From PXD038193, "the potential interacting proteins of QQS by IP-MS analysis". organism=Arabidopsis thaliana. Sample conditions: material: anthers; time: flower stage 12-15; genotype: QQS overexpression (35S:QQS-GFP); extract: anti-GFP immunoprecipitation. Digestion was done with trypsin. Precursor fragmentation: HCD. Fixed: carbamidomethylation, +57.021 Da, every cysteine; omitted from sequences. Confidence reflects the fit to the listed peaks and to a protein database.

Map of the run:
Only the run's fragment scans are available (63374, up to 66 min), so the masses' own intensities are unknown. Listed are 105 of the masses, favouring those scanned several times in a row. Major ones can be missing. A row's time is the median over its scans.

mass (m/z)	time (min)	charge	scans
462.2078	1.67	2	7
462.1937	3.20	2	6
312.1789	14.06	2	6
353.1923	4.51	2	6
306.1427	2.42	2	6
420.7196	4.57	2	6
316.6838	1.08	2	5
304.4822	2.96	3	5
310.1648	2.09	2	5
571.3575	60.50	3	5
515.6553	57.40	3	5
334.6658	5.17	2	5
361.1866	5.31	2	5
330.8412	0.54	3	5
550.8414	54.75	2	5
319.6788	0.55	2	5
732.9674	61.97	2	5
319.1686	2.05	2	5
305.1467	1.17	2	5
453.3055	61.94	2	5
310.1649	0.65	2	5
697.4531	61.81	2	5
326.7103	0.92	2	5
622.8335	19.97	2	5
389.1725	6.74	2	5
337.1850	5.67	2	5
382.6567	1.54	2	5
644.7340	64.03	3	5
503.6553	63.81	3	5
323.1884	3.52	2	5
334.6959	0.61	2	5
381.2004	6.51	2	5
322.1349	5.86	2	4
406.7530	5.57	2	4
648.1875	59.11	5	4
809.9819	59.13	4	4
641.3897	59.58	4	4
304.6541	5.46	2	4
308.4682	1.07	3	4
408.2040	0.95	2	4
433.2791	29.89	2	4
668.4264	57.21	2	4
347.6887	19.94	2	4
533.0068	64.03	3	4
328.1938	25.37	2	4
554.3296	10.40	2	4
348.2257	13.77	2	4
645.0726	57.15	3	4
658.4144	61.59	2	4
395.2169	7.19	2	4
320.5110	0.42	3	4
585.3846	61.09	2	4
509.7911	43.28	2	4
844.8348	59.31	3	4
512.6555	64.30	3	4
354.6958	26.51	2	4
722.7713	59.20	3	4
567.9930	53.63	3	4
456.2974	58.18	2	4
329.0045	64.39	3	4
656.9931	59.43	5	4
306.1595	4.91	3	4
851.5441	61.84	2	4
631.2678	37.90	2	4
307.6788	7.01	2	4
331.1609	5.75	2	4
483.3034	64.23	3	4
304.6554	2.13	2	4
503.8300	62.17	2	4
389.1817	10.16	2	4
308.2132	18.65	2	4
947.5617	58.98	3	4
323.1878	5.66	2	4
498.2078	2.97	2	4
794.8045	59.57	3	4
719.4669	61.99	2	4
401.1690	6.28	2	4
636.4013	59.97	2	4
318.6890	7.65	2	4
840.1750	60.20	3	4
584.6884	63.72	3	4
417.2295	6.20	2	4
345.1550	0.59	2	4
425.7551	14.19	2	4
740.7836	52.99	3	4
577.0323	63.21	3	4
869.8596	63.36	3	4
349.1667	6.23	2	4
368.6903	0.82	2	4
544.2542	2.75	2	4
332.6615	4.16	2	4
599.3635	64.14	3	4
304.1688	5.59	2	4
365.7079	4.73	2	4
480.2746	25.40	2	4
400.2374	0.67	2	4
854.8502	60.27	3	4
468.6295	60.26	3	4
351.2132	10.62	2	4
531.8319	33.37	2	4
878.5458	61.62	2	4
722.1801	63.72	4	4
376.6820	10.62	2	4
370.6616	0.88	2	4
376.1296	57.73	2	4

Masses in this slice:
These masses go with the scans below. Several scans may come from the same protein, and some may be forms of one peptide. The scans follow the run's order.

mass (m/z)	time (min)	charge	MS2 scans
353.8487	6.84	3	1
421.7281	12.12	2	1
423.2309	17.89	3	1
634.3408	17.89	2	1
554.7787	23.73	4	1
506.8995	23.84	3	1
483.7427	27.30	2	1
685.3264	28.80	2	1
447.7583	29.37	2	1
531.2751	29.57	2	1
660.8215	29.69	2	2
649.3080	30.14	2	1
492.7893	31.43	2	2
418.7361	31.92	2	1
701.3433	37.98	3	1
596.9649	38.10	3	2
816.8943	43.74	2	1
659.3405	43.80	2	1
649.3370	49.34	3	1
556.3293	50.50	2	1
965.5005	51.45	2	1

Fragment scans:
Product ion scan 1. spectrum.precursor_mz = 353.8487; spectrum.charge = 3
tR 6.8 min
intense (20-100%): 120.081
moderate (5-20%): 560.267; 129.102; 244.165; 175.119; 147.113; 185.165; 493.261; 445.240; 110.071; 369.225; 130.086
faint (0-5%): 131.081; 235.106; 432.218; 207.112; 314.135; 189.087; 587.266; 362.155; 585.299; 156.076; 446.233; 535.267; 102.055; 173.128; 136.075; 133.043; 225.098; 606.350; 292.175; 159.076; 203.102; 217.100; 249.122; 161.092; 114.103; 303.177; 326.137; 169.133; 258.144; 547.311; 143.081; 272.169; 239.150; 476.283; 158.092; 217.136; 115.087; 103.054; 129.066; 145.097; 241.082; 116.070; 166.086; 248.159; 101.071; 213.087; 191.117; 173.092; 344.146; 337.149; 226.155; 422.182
Top hit: HSHISEPPR (confidence 90%)
Marked peaks: y1 = 175.12, y2 = 272.17, y3 = 369.23, y5 = 585.30, b2 = 225.10, b3 = 362.16, y1-NH3 = 158.09, b3-H2O = 344.15, immonium E = 102.06, immonium H = 110.07

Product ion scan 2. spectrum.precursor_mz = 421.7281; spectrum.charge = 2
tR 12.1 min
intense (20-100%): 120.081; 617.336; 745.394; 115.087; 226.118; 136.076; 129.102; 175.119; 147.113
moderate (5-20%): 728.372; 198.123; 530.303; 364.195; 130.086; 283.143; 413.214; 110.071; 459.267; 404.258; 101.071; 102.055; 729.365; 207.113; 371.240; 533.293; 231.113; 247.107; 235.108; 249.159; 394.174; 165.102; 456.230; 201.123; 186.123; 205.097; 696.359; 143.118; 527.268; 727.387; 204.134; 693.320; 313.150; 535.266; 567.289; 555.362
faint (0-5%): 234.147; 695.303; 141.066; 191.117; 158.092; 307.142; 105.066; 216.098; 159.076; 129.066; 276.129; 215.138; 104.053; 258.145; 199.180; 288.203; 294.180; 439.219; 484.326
Top hit: PQSAGNIR (confidence 99%)
Marked peaks: y1 = 175.12, y2 = 288.20, y4 = 459.27, y5 = 530.30, y6 = 617.34, y7 = 745.39, b2 = 226.12, b3 = 313.15, y1-NH3 = 158.09, y7-H2O = 727.39, y7-NH3 = 728.37, y7-H2O^2 = 364.20, a2 = 198.12, precursor-NH3^2 = 413.21, int SAG = 216.10, immonium Q = 101.07

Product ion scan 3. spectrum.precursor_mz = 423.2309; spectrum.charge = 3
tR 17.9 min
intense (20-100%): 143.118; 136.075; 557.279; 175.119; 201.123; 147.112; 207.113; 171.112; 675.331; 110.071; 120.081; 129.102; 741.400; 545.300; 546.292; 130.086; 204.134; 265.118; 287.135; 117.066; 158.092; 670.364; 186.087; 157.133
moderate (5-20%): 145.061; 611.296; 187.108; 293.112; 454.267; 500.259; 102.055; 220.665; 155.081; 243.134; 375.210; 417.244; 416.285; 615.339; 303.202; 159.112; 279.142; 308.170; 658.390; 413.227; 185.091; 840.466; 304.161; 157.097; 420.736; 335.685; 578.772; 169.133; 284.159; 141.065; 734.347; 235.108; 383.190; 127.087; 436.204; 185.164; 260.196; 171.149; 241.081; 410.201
Top hit: SGPSVVALGSTHR (confidence 99%)
Marked peaks: y1 = 175.12, y3 = 413.23, y3^2 = 207.11, y4 = 500.26, y5 = 557.28, y5^2 = 279.14, y6 = 670.36, y6^2 = 335.69, y7 = 741.40, y8 = 840.47, y8^2 = 420.74, y11^3 = 375.21, b2 = 145.06, y1-NH3 = 158.09, b5-H2O = 410.20, a2 = 117.07, int PSV = 284.16, int PSVVA = 454.27, immonium H = 110.07

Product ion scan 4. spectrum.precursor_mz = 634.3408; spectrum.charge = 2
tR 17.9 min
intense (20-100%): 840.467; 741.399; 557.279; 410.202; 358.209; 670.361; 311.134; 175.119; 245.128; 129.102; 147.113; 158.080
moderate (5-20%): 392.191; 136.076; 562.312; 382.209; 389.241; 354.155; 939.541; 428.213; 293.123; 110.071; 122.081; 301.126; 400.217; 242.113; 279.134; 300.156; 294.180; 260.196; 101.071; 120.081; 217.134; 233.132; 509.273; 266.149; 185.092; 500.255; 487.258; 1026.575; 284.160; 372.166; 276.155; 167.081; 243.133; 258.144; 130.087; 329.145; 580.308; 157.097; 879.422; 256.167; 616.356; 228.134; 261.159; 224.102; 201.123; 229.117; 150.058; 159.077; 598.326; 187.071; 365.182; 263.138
Same neutral mass as scan 3, at another charge and at about the same time. Shared peaks include that scan's y1, y4, y5, y6, y7 and y8.
Top hit: SGPSVVALGSTHR (confidence 99%)
Marked peaks: y1 = 175.12, y4 = 500.26, y5 = 557.28, y6 = 670.36, y7 = 741.40, y8 = 840.47, y9 = 939.54, y10 = 1026.58, y11^2 = 562.31, b3 = 242.11, b4 = 329.15, b5 = 428.21, b3-H2O = 224.10, b4-H2O = 311.13, b5-H2O = 410.20, b6-H2O = 509.27, b7-H2O = 580.31, a5 = 400.22, int PS-CO = 157.10, int PS-H2O = 167.08, int PS = 185.09, int LGS = 258.14, int PSV-H2O = 266.15, int PSV = 284.16, immonium H = 110.07

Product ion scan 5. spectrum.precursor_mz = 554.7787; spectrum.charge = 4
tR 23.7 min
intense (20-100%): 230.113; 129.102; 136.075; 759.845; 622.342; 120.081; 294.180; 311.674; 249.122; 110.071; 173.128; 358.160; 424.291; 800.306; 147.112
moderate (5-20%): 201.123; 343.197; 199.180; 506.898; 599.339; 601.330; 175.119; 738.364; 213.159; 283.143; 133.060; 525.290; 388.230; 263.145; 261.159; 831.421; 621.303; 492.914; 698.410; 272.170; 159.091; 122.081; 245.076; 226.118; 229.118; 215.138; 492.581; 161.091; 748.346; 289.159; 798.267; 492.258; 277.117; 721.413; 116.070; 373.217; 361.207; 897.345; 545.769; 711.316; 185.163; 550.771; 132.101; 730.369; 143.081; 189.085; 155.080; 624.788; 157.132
Top hit: KLEDIVPSSHNCDVPHVNR (confidence 99%)
Marked peaks: y1 = 175.12, y2 = 289.16, y3 = 388.23, y4 = 525.29, y4^2 = 263.15, y5 = 622.34, y5^2 = 311.67, y6 = 721.41, y6^2 = 361.21, y12^2 = 711.32, y13^2 = 759.85, y13^3 = 506.90, b5 = 599.34, b6 = 698.41, b13^2 = 748.35, int LED = 358.16, immonium H = 110.07

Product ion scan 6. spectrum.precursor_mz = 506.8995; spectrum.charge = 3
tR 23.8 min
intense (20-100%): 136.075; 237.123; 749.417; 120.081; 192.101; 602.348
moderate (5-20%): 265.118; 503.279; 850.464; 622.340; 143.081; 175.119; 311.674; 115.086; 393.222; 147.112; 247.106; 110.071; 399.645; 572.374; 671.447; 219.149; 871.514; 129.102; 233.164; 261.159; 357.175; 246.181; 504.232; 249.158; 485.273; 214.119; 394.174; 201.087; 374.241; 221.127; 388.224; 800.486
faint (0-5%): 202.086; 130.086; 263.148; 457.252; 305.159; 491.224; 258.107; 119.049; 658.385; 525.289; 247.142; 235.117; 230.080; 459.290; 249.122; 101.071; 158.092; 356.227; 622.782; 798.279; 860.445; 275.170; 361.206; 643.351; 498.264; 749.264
Against scan 5, the neutral mass is about 697.41 Da lighter. Shared peaks include that scan's y1, y3, y4, y4^2, y5, y5^2 and y6^2. Shifted by that mass, divided by the ion's charge: that scan's b13^2 to 399.65 (b7^2 here).
Top hit: PSSHNCDVPHVNR (confidence 55%)
Marked peaks: y1 = 175.12, y3 = 388.22, y4 = 525.29, y4^2 = 263.15, y5 = 622.34, y5^2 = 311.67, y6^2 = 361.21, b7 = 798.28, b7^2 = 399.65, y1-NH3 = 158.09, immonium H = 110.07

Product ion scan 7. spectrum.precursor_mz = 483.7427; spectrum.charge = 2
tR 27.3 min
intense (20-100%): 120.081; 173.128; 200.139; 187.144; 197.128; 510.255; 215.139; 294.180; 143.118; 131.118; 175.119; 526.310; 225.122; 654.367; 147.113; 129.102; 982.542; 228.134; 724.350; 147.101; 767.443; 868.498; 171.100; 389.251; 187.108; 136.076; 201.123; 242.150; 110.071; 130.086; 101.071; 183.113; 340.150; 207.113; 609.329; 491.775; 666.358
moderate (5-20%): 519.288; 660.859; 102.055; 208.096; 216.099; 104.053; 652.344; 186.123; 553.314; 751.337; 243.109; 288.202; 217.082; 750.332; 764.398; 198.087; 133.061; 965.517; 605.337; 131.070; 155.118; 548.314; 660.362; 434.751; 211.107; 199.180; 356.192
Top hit: ELDVSEFK (confidence 98%)
Marked peaks: y1 = 147.11, y2 = 294.18, y4 = 510.26, y5 = 609.33, y6 = 724.35, y1-H2O = 129.10, y1-NH3 = 130.09, b2-H2O = 225.12, b3-H2O = 340.15, a1 = 102.06, a2 = 215.14, immonium F = 120.08

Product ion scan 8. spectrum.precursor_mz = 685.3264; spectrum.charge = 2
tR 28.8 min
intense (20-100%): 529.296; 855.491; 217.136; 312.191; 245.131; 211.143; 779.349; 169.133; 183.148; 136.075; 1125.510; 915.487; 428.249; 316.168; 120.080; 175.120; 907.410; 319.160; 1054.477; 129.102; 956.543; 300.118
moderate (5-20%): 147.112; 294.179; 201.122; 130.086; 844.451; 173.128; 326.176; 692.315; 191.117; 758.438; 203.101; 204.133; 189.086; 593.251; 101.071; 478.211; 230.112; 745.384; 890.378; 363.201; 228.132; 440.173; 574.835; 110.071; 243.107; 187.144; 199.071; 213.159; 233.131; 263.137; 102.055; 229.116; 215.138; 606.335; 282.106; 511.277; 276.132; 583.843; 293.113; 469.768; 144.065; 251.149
Top hit: LMAFQSVDDSTR (confidence 99%)
Marked peaks: y1 = 175.12, y3 = 363.20, y5 = 593.25, y6 = 692.32, y7 = 779.35, y8 = 907.41, y9 = 1054.48, y10 = 1125.51, b2 = 245.13, b3 = 316.17, y8-NH3 = 890.38, a2 = 217.14, int MAFQ = 478.21, immonium Q = 101.07, immonium F = 120.08

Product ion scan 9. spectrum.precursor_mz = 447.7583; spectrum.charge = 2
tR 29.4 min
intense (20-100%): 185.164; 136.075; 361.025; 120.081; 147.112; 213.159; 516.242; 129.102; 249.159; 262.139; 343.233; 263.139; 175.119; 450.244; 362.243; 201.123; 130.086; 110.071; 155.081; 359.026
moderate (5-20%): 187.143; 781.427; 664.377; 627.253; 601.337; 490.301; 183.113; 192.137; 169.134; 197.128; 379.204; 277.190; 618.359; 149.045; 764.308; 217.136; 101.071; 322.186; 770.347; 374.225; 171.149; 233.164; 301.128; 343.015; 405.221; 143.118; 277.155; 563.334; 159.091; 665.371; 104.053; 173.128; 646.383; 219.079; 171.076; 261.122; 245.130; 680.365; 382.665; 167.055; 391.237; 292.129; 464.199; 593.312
Top hit: LYQFPVK (confidence 99%)
Marked peaks: y1 = 147.11, y3 = 343.23, y4 = 490.30, y5 = 618.36, y6 = 781.43, b2 = 277.16, y1-H2O = 129.10, y1-NH3 = 130.09, y5-NH3 = 601.34, a2 = 249.16, immonium Q = 101.07, immonium F = 120.08, immonium Y = 136.08

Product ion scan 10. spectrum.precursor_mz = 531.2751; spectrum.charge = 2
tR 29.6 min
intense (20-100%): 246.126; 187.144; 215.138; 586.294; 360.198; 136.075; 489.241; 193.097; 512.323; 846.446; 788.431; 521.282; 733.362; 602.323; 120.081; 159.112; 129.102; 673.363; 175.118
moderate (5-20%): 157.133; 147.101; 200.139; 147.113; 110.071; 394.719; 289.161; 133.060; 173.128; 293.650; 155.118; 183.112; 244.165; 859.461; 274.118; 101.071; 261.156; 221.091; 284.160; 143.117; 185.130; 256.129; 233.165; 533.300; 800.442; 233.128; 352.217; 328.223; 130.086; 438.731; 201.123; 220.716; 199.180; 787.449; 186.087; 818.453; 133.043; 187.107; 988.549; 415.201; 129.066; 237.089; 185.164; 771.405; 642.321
Top hit: CLPSVMLNK (confidence 90%)
Marked peaks: y1 = 147.11, y2 = 261.16, y7 = 788.43, y7^2 = 394.72, b2 = 274.12, y1-H2O = 129.10, y1-NH3 = 130.09, y6-H2O = 673.36, y7-NH3 = 771.41, a1 = 133.04, a2 = 246.13
Further peaks fit a co-eluting peptide: TIIFPEANR, 2+, precursor 530.79. Ions: y1 = 175.12, b2 = 215.14, y2 = 289.16, b3 = 328.22, y3 = 360.20, y4 = 489.24, y5 = 586.29, y6 = 733.36, y7 = 846.45

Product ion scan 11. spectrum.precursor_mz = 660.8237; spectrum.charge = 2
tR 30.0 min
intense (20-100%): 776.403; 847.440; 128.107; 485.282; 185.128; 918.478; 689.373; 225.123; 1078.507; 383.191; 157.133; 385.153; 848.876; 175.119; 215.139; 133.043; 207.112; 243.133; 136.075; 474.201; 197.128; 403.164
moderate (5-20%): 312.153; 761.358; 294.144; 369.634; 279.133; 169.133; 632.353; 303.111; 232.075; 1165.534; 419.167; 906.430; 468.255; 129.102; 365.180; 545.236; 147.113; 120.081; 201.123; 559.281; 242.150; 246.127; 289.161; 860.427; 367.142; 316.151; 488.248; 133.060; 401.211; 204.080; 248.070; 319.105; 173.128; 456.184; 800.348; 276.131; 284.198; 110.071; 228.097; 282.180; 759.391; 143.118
Top hit: ISDVSTVEEWR (confidence 30%)
Marked peaks: y1 = 175.12, y7 = 906.43, b2 = 201.12, b3 = 316.15, a2 = 173.13

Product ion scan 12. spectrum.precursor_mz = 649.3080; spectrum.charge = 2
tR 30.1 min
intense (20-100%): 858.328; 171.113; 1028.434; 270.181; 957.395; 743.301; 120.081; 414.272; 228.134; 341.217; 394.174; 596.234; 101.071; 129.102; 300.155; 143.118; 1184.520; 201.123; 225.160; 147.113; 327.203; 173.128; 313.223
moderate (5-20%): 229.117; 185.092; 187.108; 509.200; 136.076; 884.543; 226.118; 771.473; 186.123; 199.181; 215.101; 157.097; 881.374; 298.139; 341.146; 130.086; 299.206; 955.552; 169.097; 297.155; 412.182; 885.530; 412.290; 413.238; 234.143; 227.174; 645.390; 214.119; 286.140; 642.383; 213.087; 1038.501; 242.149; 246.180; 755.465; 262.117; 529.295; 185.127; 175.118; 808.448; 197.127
Top hit: IGVAVDFSDCSK (confidence 99%)
Marked peaks: y1 = 147.11, y2 = 234.14, y3 = 394.17, y4 = 509.20, y5 = 596.23, y6 = 743.30, y7 = 858.33, y8 = 957.40, y9 = 1028.43, y11 = 1184.52, b2 = 171.11, b3 = 270.18, b4 = 341.22, y1-H2O = 129.10, y1-NH3 = 130.09, a2 = 143.12, a4 = 313.22, int GV = 157.10, int VD-CO = 187.11, int VD = 215.10, int GVA = 228.13, int AVD = 286.14, int GVAV = 327.20, immonium F = 120.08

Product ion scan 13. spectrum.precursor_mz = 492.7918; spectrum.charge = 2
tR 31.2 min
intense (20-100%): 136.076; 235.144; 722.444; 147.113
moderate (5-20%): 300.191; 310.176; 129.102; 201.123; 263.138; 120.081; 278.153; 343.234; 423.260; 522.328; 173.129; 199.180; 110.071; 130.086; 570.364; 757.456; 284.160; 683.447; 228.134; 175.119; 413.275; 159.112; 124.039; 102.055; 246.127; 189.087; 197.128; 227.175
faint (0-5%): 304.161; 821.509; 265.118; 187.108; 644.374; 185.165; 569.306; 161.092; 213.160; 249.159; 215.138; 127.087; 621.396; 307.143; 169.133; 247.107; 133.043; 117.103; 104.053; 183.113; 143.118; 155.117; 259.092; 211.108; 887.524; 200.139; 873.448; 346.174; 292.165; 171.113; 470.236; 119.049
Top hit: YVTVVLYK (confidence 99%)
Marked peaks: y1 = 147.11, y2 = 310.18, y3 = 423.26, y4 = 522.33, y5 = 621.40, y6 = 722.44, y7 = 821.51, b2 = 263.14, y1-H2O = 129.10, y1-NH3 = 130.09, y2-H2O = 292.17, b3-H2O = 346.17, a2 = 235.14, int VT-CO = 173.13, int VT-H2O = 183.11, int VL-CO = 185.17, int VT = 201.12, int VL = 213.16, int VTV = 300.19, int TVVL = 413.28, immonium Y = 136.08

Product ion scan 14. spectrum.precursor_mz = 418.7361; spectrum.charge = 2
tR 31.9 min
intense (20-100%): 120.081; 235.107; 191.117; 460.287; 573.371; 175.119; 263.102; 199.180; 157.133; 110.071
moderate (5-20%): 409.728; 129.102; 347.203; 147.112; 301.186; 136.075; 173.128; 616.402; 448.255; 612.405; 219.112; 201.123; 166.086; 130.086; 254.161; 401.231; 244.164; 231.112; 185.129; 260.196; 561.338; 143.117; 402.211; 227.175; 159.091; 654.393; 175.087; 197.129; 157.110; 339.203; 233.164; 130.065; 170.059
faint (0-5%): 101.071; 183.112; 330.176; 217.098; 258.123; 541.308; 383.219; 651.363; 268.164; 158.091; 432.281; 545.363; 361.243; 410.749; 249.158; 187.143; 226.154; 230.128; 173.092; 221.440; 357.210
Top hit: QFIFGPK (confidence 90%)
Marked peaks: y1 = 147.11, y2 = 244.16, y3 = 301.19, y4 = 448.26, y5 = 561.34, y1-H2O = 129.10, y1-NH3 = 130.09, y2-H2O = 226.15, b2-H2O = 258.12, a1 = 101.07, precursor-H2O^2 = 409.73, immonium F = 120.08
Further peaks fit a co-eluting peptide: AFALATIK, 2+, precursor 417.76. Ions: b2 = 219.11, y2 = 260.20, y3 = 361.24, y4 = 432.28, y5 = 545.36, y6 = 616.40

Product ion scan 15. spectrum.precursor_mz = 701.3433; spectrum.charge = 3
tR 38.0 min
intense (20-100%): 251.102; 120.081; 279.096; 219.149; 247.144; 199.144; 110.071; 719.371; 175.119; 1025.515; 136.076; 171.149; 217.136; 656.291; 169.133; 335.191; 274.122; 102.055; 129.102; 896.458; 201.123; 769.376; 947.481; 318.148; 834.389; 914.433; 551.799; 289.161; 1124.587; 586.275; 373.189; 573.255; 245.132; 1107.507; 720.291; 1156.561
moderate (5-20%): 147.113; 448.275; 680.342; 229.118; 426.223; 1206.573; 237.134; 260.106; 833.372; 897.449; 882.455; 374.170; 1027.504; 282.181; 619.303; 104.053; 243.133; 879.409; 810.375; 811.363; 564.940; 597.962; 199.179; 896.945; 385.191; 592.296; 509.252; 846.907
Top hit: FVVHNTSELELLM[Oxidation]M[Oxidation]HNR (confidence 99%)
Marked peaks: y1 = 175.12, y2 = 289.16, y3 = 426.22, y4 = 573.26, y5 = 720.29, y6 = 833.37, y13^2 = 810.38, y14^3 = 586.28, b2 = 247.14, b8 = 914.43, b10 = 1156.56, y5-CH4SO = 656.29, y6-CH4SO = 769.38, y7-CH4SO = 882.46, y9-CH4SO = 1124.59, a2 = 219.15, immonium E = 102.06, immonium M = 104.05, immonium H = 110.07, immonium F = 120.08

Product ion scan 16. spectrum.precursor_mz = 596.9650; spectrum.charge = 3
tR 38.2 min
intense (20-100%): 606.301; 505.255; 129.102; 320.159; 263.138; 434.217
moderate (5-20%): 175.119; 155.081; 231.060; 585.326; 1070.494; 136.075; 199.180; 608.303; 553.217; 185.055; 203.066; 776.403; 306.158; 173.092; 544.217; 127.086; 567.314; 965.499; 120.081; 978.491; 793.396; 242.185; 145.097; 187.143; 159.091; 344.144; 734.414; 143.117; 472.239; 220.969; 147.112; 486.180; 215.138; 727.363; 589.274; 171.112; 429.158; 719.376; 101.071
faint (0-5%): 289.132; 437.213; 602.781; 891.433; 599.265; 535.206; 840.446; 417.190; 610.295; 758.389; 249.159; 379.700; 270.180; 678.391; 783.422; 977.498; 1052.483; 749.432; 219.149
Top hit: DDLKLPTDDGLTAQMR (confidence 99%)
Marked peaks: y1 = 175.12, y2 = 306.16, y3 = 434.22, y4 = 505.26, y5 = 606.30, y7 = 776.40, y8 = 891.43, y11^2 = 602.78, b2 = 231.06, b3 = 344.14, b4 = 472.24, b5 = 585.33, b7 = 783.42, b10 = 1070.49, y2-NH3 = 289.13, y3-NH3 = 417.19, y5-NH3 = 589.27, y7-H2O = 758.39, y7-H2O^2 = 379.70, y8-H2O^2 = 437.21, b5-H2O = 567.31, b10-H2O = 1052.48, a2 = 203.07, int GL-CO = 143.12, int TA-CO = 145.10, int TA-H2O = 155.08, int GL = 171.11, int TA = 173.09, int LT-CO = 187.14, int LT = 215.14, int LK = 242.19, int PTDD = 429.16, int PTDDG = 486.18, int PTDDGL = 599.27, immonium Q = 101.07

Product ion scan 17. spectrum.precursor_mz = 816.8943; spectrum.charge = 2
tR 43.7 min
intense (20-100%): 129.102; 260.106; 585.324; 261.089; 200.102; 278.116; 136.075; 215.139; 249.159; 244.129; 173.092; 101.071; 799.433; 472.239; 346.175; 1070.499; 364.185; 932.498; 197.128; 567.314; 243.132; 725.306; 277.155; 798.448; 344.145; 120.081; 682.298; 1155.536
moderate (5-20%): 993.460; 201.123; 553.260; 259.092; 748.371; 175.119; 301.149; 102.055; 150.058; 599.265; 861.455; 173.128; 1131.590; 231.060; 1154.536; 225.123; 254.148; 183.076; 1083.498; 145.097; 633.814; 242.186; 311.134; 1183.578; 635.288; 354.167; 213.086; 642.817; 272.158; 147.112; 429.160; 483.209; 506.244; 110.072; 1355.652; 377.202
Compared with scan 16, this peptide measures about 156.10 Da lighter. The peaks in common include scan 16's b2, b3, b4, b5 and b10. Moved by the same mass: that scan's y2 to 150.06 (y1 here), y3 to 278.12 (y2 here).
Top hit: DDLKLPTDDGLTAQM (confidence 99%)
Marked peaks: y1 = 150.06, y2 = 278.12, b2 = 231.06, b3 = 344.15, b4 = 472.24, b5 = 585.32, b10 = 1070.50, b11 = 1183.58, b12^2 = 642.82, b13 = 1355.65, y2-H2O = 260.11, y2-NH3 = 261.09, b5-H2O = 567.31, b12-H2O^2 = 633.81, int GLT-H2O = 254.15, int GLT = 272.16, int TAQ = 301.15, int PTDD = 429.16, int PTDDGL = 599.27, immonium Q = 101.07

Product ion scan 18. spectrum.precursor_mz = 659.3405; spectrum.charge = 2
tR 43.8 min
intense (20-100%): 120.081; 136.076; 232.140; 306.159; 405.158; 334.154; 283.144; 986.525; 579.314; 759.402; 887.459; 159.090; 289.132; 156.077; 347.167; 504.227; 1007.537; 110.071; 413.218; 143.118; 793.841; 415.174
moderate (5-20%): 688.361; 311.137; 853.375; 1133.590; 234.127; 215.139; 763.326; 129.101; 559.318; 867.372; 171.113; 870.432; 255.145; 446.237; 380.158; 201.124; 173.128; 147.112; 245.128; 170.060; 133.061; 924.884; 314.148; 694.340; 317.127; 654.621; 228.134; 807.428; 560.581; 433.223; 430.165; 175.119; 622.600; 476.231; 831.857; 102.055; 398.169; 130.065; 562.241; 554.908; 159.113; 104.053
Top hit: FYSLLDPTYAK (confidence 99%)
Marked peaks: y1 = 147.11, y5 = 579.31, y6 = 694.34, y7 = 807.43, y9 = 1007.54, b2 = 311.14, b3 = 398.17, y1-H2O = 129.10, y2-NH3 = 201.12, b3-H2O = 380.16, a2 = 283.14, immonium F = 120.08, immonium Y = 136.08

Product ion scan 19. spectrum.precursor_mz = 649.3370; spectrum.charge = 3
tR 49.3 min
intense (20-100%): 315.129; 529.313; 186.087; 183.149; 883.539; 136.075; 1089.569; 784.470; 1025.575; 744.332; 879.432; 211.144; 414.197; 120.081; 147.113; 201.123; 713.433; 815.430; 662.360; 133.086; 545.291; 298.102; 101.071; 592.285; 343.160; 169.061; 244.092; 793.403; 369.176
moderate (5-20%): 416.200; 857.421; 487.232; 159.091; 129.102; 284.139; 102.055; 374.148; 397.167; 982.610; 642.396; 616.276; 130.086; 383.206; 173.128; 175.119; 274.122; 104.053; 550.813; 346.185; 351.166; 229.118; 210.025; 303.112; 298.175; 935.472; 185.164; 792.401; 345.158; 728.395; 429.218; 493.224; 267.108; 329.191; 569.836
Top hit: ICAAAEQIPLSSLVM[Oxidation]GNR (confidence 90%)
Marked peaks: y1 = 175.12, y3 = 346.19, y4 = 493.22, y5 = 592.29, y7 = 792.40, y8 = 879.43, y10 = 1089.57, y10^2 = 545.29, b2 = 274.12, b3 = 345.16, b4 = 416.20, b5 = 487.23, b6 = 616.28, b7 = 744.33, b8 = 857.42, y4-CH4SO = 429.22, y8-CH4SO = 815.43, y10-CH4SO = 1025.58, int PLS = 298.18, int CAA = 303.11, int AAAE = 343.16, int CAAA = 374.15, immonium Q = 101.07, immonium E = 102.06, immonium M = 104.05
Further peaks fit a co-eluting peptide: LTGITGGDQVAAAMGIYGPR, 3+, precursor 650.00. Ions: y3 = 329.19, y6 = 662.36, y7 = 793.40, y9 = 935.47

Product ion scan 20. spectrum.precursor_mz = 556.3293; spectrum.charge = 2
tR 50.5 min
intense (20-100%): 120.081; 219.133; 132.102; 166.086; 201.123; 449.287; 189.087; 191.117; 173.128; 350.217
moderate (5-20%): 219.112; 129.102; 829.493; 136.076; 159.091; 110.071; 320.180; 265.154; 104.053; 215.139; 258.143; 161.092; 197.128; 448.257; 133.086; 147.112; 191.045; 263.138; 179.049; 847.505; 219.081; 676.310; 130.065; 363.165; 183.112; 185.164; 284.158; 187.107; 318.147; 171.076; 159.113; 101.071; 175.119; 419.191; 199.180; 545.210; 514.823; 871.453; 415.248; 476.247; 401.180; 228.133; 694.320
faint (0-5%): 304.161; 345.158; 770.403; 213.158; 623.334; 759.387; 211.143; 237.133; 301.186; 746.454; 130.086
Top hit: LVHVPSLTVF (confidence 99%)
Marked peaks: y1 = 166.09, y2 = 265.15, b2 = 213.16, b3 = 350.22, b4 = 449.29, b7 = 746.45, b8 = 847.51, b8-H2O = 829.49, b8-H2O^2 = 415.25, a2 = 185.16, int VPS = 284.16, immonium H = 110.07, immonium F = 120.08

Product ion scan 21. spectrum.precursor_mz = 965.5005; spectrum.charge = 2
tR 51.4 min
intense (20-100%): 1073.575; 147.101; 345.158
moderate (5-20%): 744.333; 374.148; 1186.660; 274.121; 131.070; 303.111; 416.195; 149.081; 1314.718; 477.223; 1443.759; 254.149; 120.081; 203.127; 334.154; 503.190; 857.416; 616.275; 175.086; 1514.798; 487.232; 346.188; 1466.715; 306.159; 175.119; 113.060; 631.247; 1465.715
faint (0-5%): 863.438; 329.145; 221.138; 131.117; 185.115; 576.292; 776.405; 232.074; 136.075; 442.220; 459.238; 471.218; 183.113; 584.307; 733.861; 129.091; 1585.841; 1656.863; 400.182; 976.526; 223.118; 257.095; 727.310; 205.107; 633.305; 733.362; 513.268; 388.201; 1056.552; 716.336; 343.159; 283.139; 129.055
Compared with scan 19, this peptide measures about 16.00 Da lighter. Recurring here: that scan's b2, b3, b4, b5, b6, b7, b8 and y1. Shifted by that mass: that scan's y4 to 477.22, y5 to 576.29, y7 to 776.41, y8 to 863.44, y10 to 1073.58.
Top hit: ICAAAEQIPLSSLVMGNR (confidence 99%)
Marked peaks: y1 = 175.12, y4 = 477.22, y5 = 576.29, y7 = 776.41, y8 = 863.44, y9 = 976.53, y10 = 1073.58, y11 = 1186.66, y12 = 1314.72, y13 = 1443.76, y14 = 1514.80, y15 = 1585.84, y16 = 1656.86, b2 = 274.12, b3 = 345.16, b4 = 416.20, b5 = 487.23, b6 = 616.28, b7 = 744.33, b8 = 857.42, y10-NH3 = 1056.55, b7-NH3 = 727.31, a4 = 388.20, a5 = 459.24, a7 = 716.34, int CA = 232.07, int CAA = 303.11, int AEQ = 329.15, int AAAE = 343.16, int CAAA = 374.15, int AAEQ = 400.18

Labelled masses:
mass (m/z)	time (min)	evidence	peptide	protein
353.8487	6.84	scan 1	HSHISEPPR	XRN4
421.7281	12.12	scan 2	PQSAGNIR	ELF5A-2
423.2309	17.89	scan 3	SGPSVVALGSTHR	KINB2
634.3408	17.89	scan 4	SGPSVVALGSTHR	KINB2
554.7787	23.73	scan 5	KLEDIVPSSHNCDVPHVNR	ELF5A-2 (or a close relative)
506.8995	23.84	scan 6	PSSHNCDVPHVNR (uncertain)	ELF5A-2 (or a close relative), if the peptide is right
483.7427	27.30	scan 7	ELDVSEFK	UGT71B1
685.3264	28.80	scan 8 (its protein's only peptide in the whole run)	LMAFQSVDDSTR	PSD3 (rests on one peptide)
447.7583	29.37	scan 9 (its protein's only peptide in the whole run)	LYQFPVK	S-protein homolog (A0A178W8K8) (rests on one peptide)
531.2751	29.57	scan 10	CLPSVMLNK	UGT71B1
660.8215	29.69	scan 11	ISDVSTVEEWR (only a guess)	hypothetical protein (A0A7G2E7B3), if the peptide is right
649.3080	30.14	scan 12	IGVAVDFSDCSK	hypothetical protein (A0A384KJY5)
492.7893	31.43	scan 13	YVTVVLYK	KINB2
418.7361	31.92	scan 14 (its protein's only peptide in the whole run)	QFIFGPK	hypothetical protein (A0A7G2ETU7) (rests on one peptide)
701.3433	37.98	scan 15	FVVHNTSELELLM[Oxidation]M[Oxidation]HNR	RPL32A
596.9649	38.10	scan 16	DDLKLPTDDGLTAQMR	ELF5A-2
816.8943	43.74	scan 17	DDLKLPTDDGLTAQM	ELF5A-2
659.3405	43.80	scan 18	FYSLLDPTYAK	STT3B
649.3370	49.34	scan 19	ICAAAEQIPLSSLVM[Oxidation]GNR	hypothetical protein (A0A384KJY5)
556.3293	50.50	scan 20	LVHVPSLTVF	At5g14050
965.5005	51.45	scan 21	ICAAAEQIPLSSLVMGNR	hypothetical protein (A0A384KJY5)

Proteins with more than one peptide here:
- Scans 2, 5, 16 and 17: 4 peptides of Eukaryotic translation initiation factor 5A-2 (ELF5A-2, Q93VP3). These scans cover residues 20-27, 69-87 and 112-127 of its 159 residues. 1 of the peptides could also come from a close relative. Scan 6 may belong here too.
- Scans 3, 4 and 13: 2 peptides of SNF1-related protein kinase regulatory subunit beta-2 (KINB2, Q9SCY5). These scans cover residues 261-273 and 278-285 of its 289 residues.
- Scans 7 and 10: 2 peptides of UDP-glycosyltransferase 71B1 (UGT71B1, Q9LSY9). These scans cover residues 152-159 and 178-186 of its 473 residues.
- Scans 12, 19 and 21: 2 peptides of hypothetical protein (At3g17020, A0A384KJY5). These scans cover residues 9-20 and 114-131 of its 163 residues.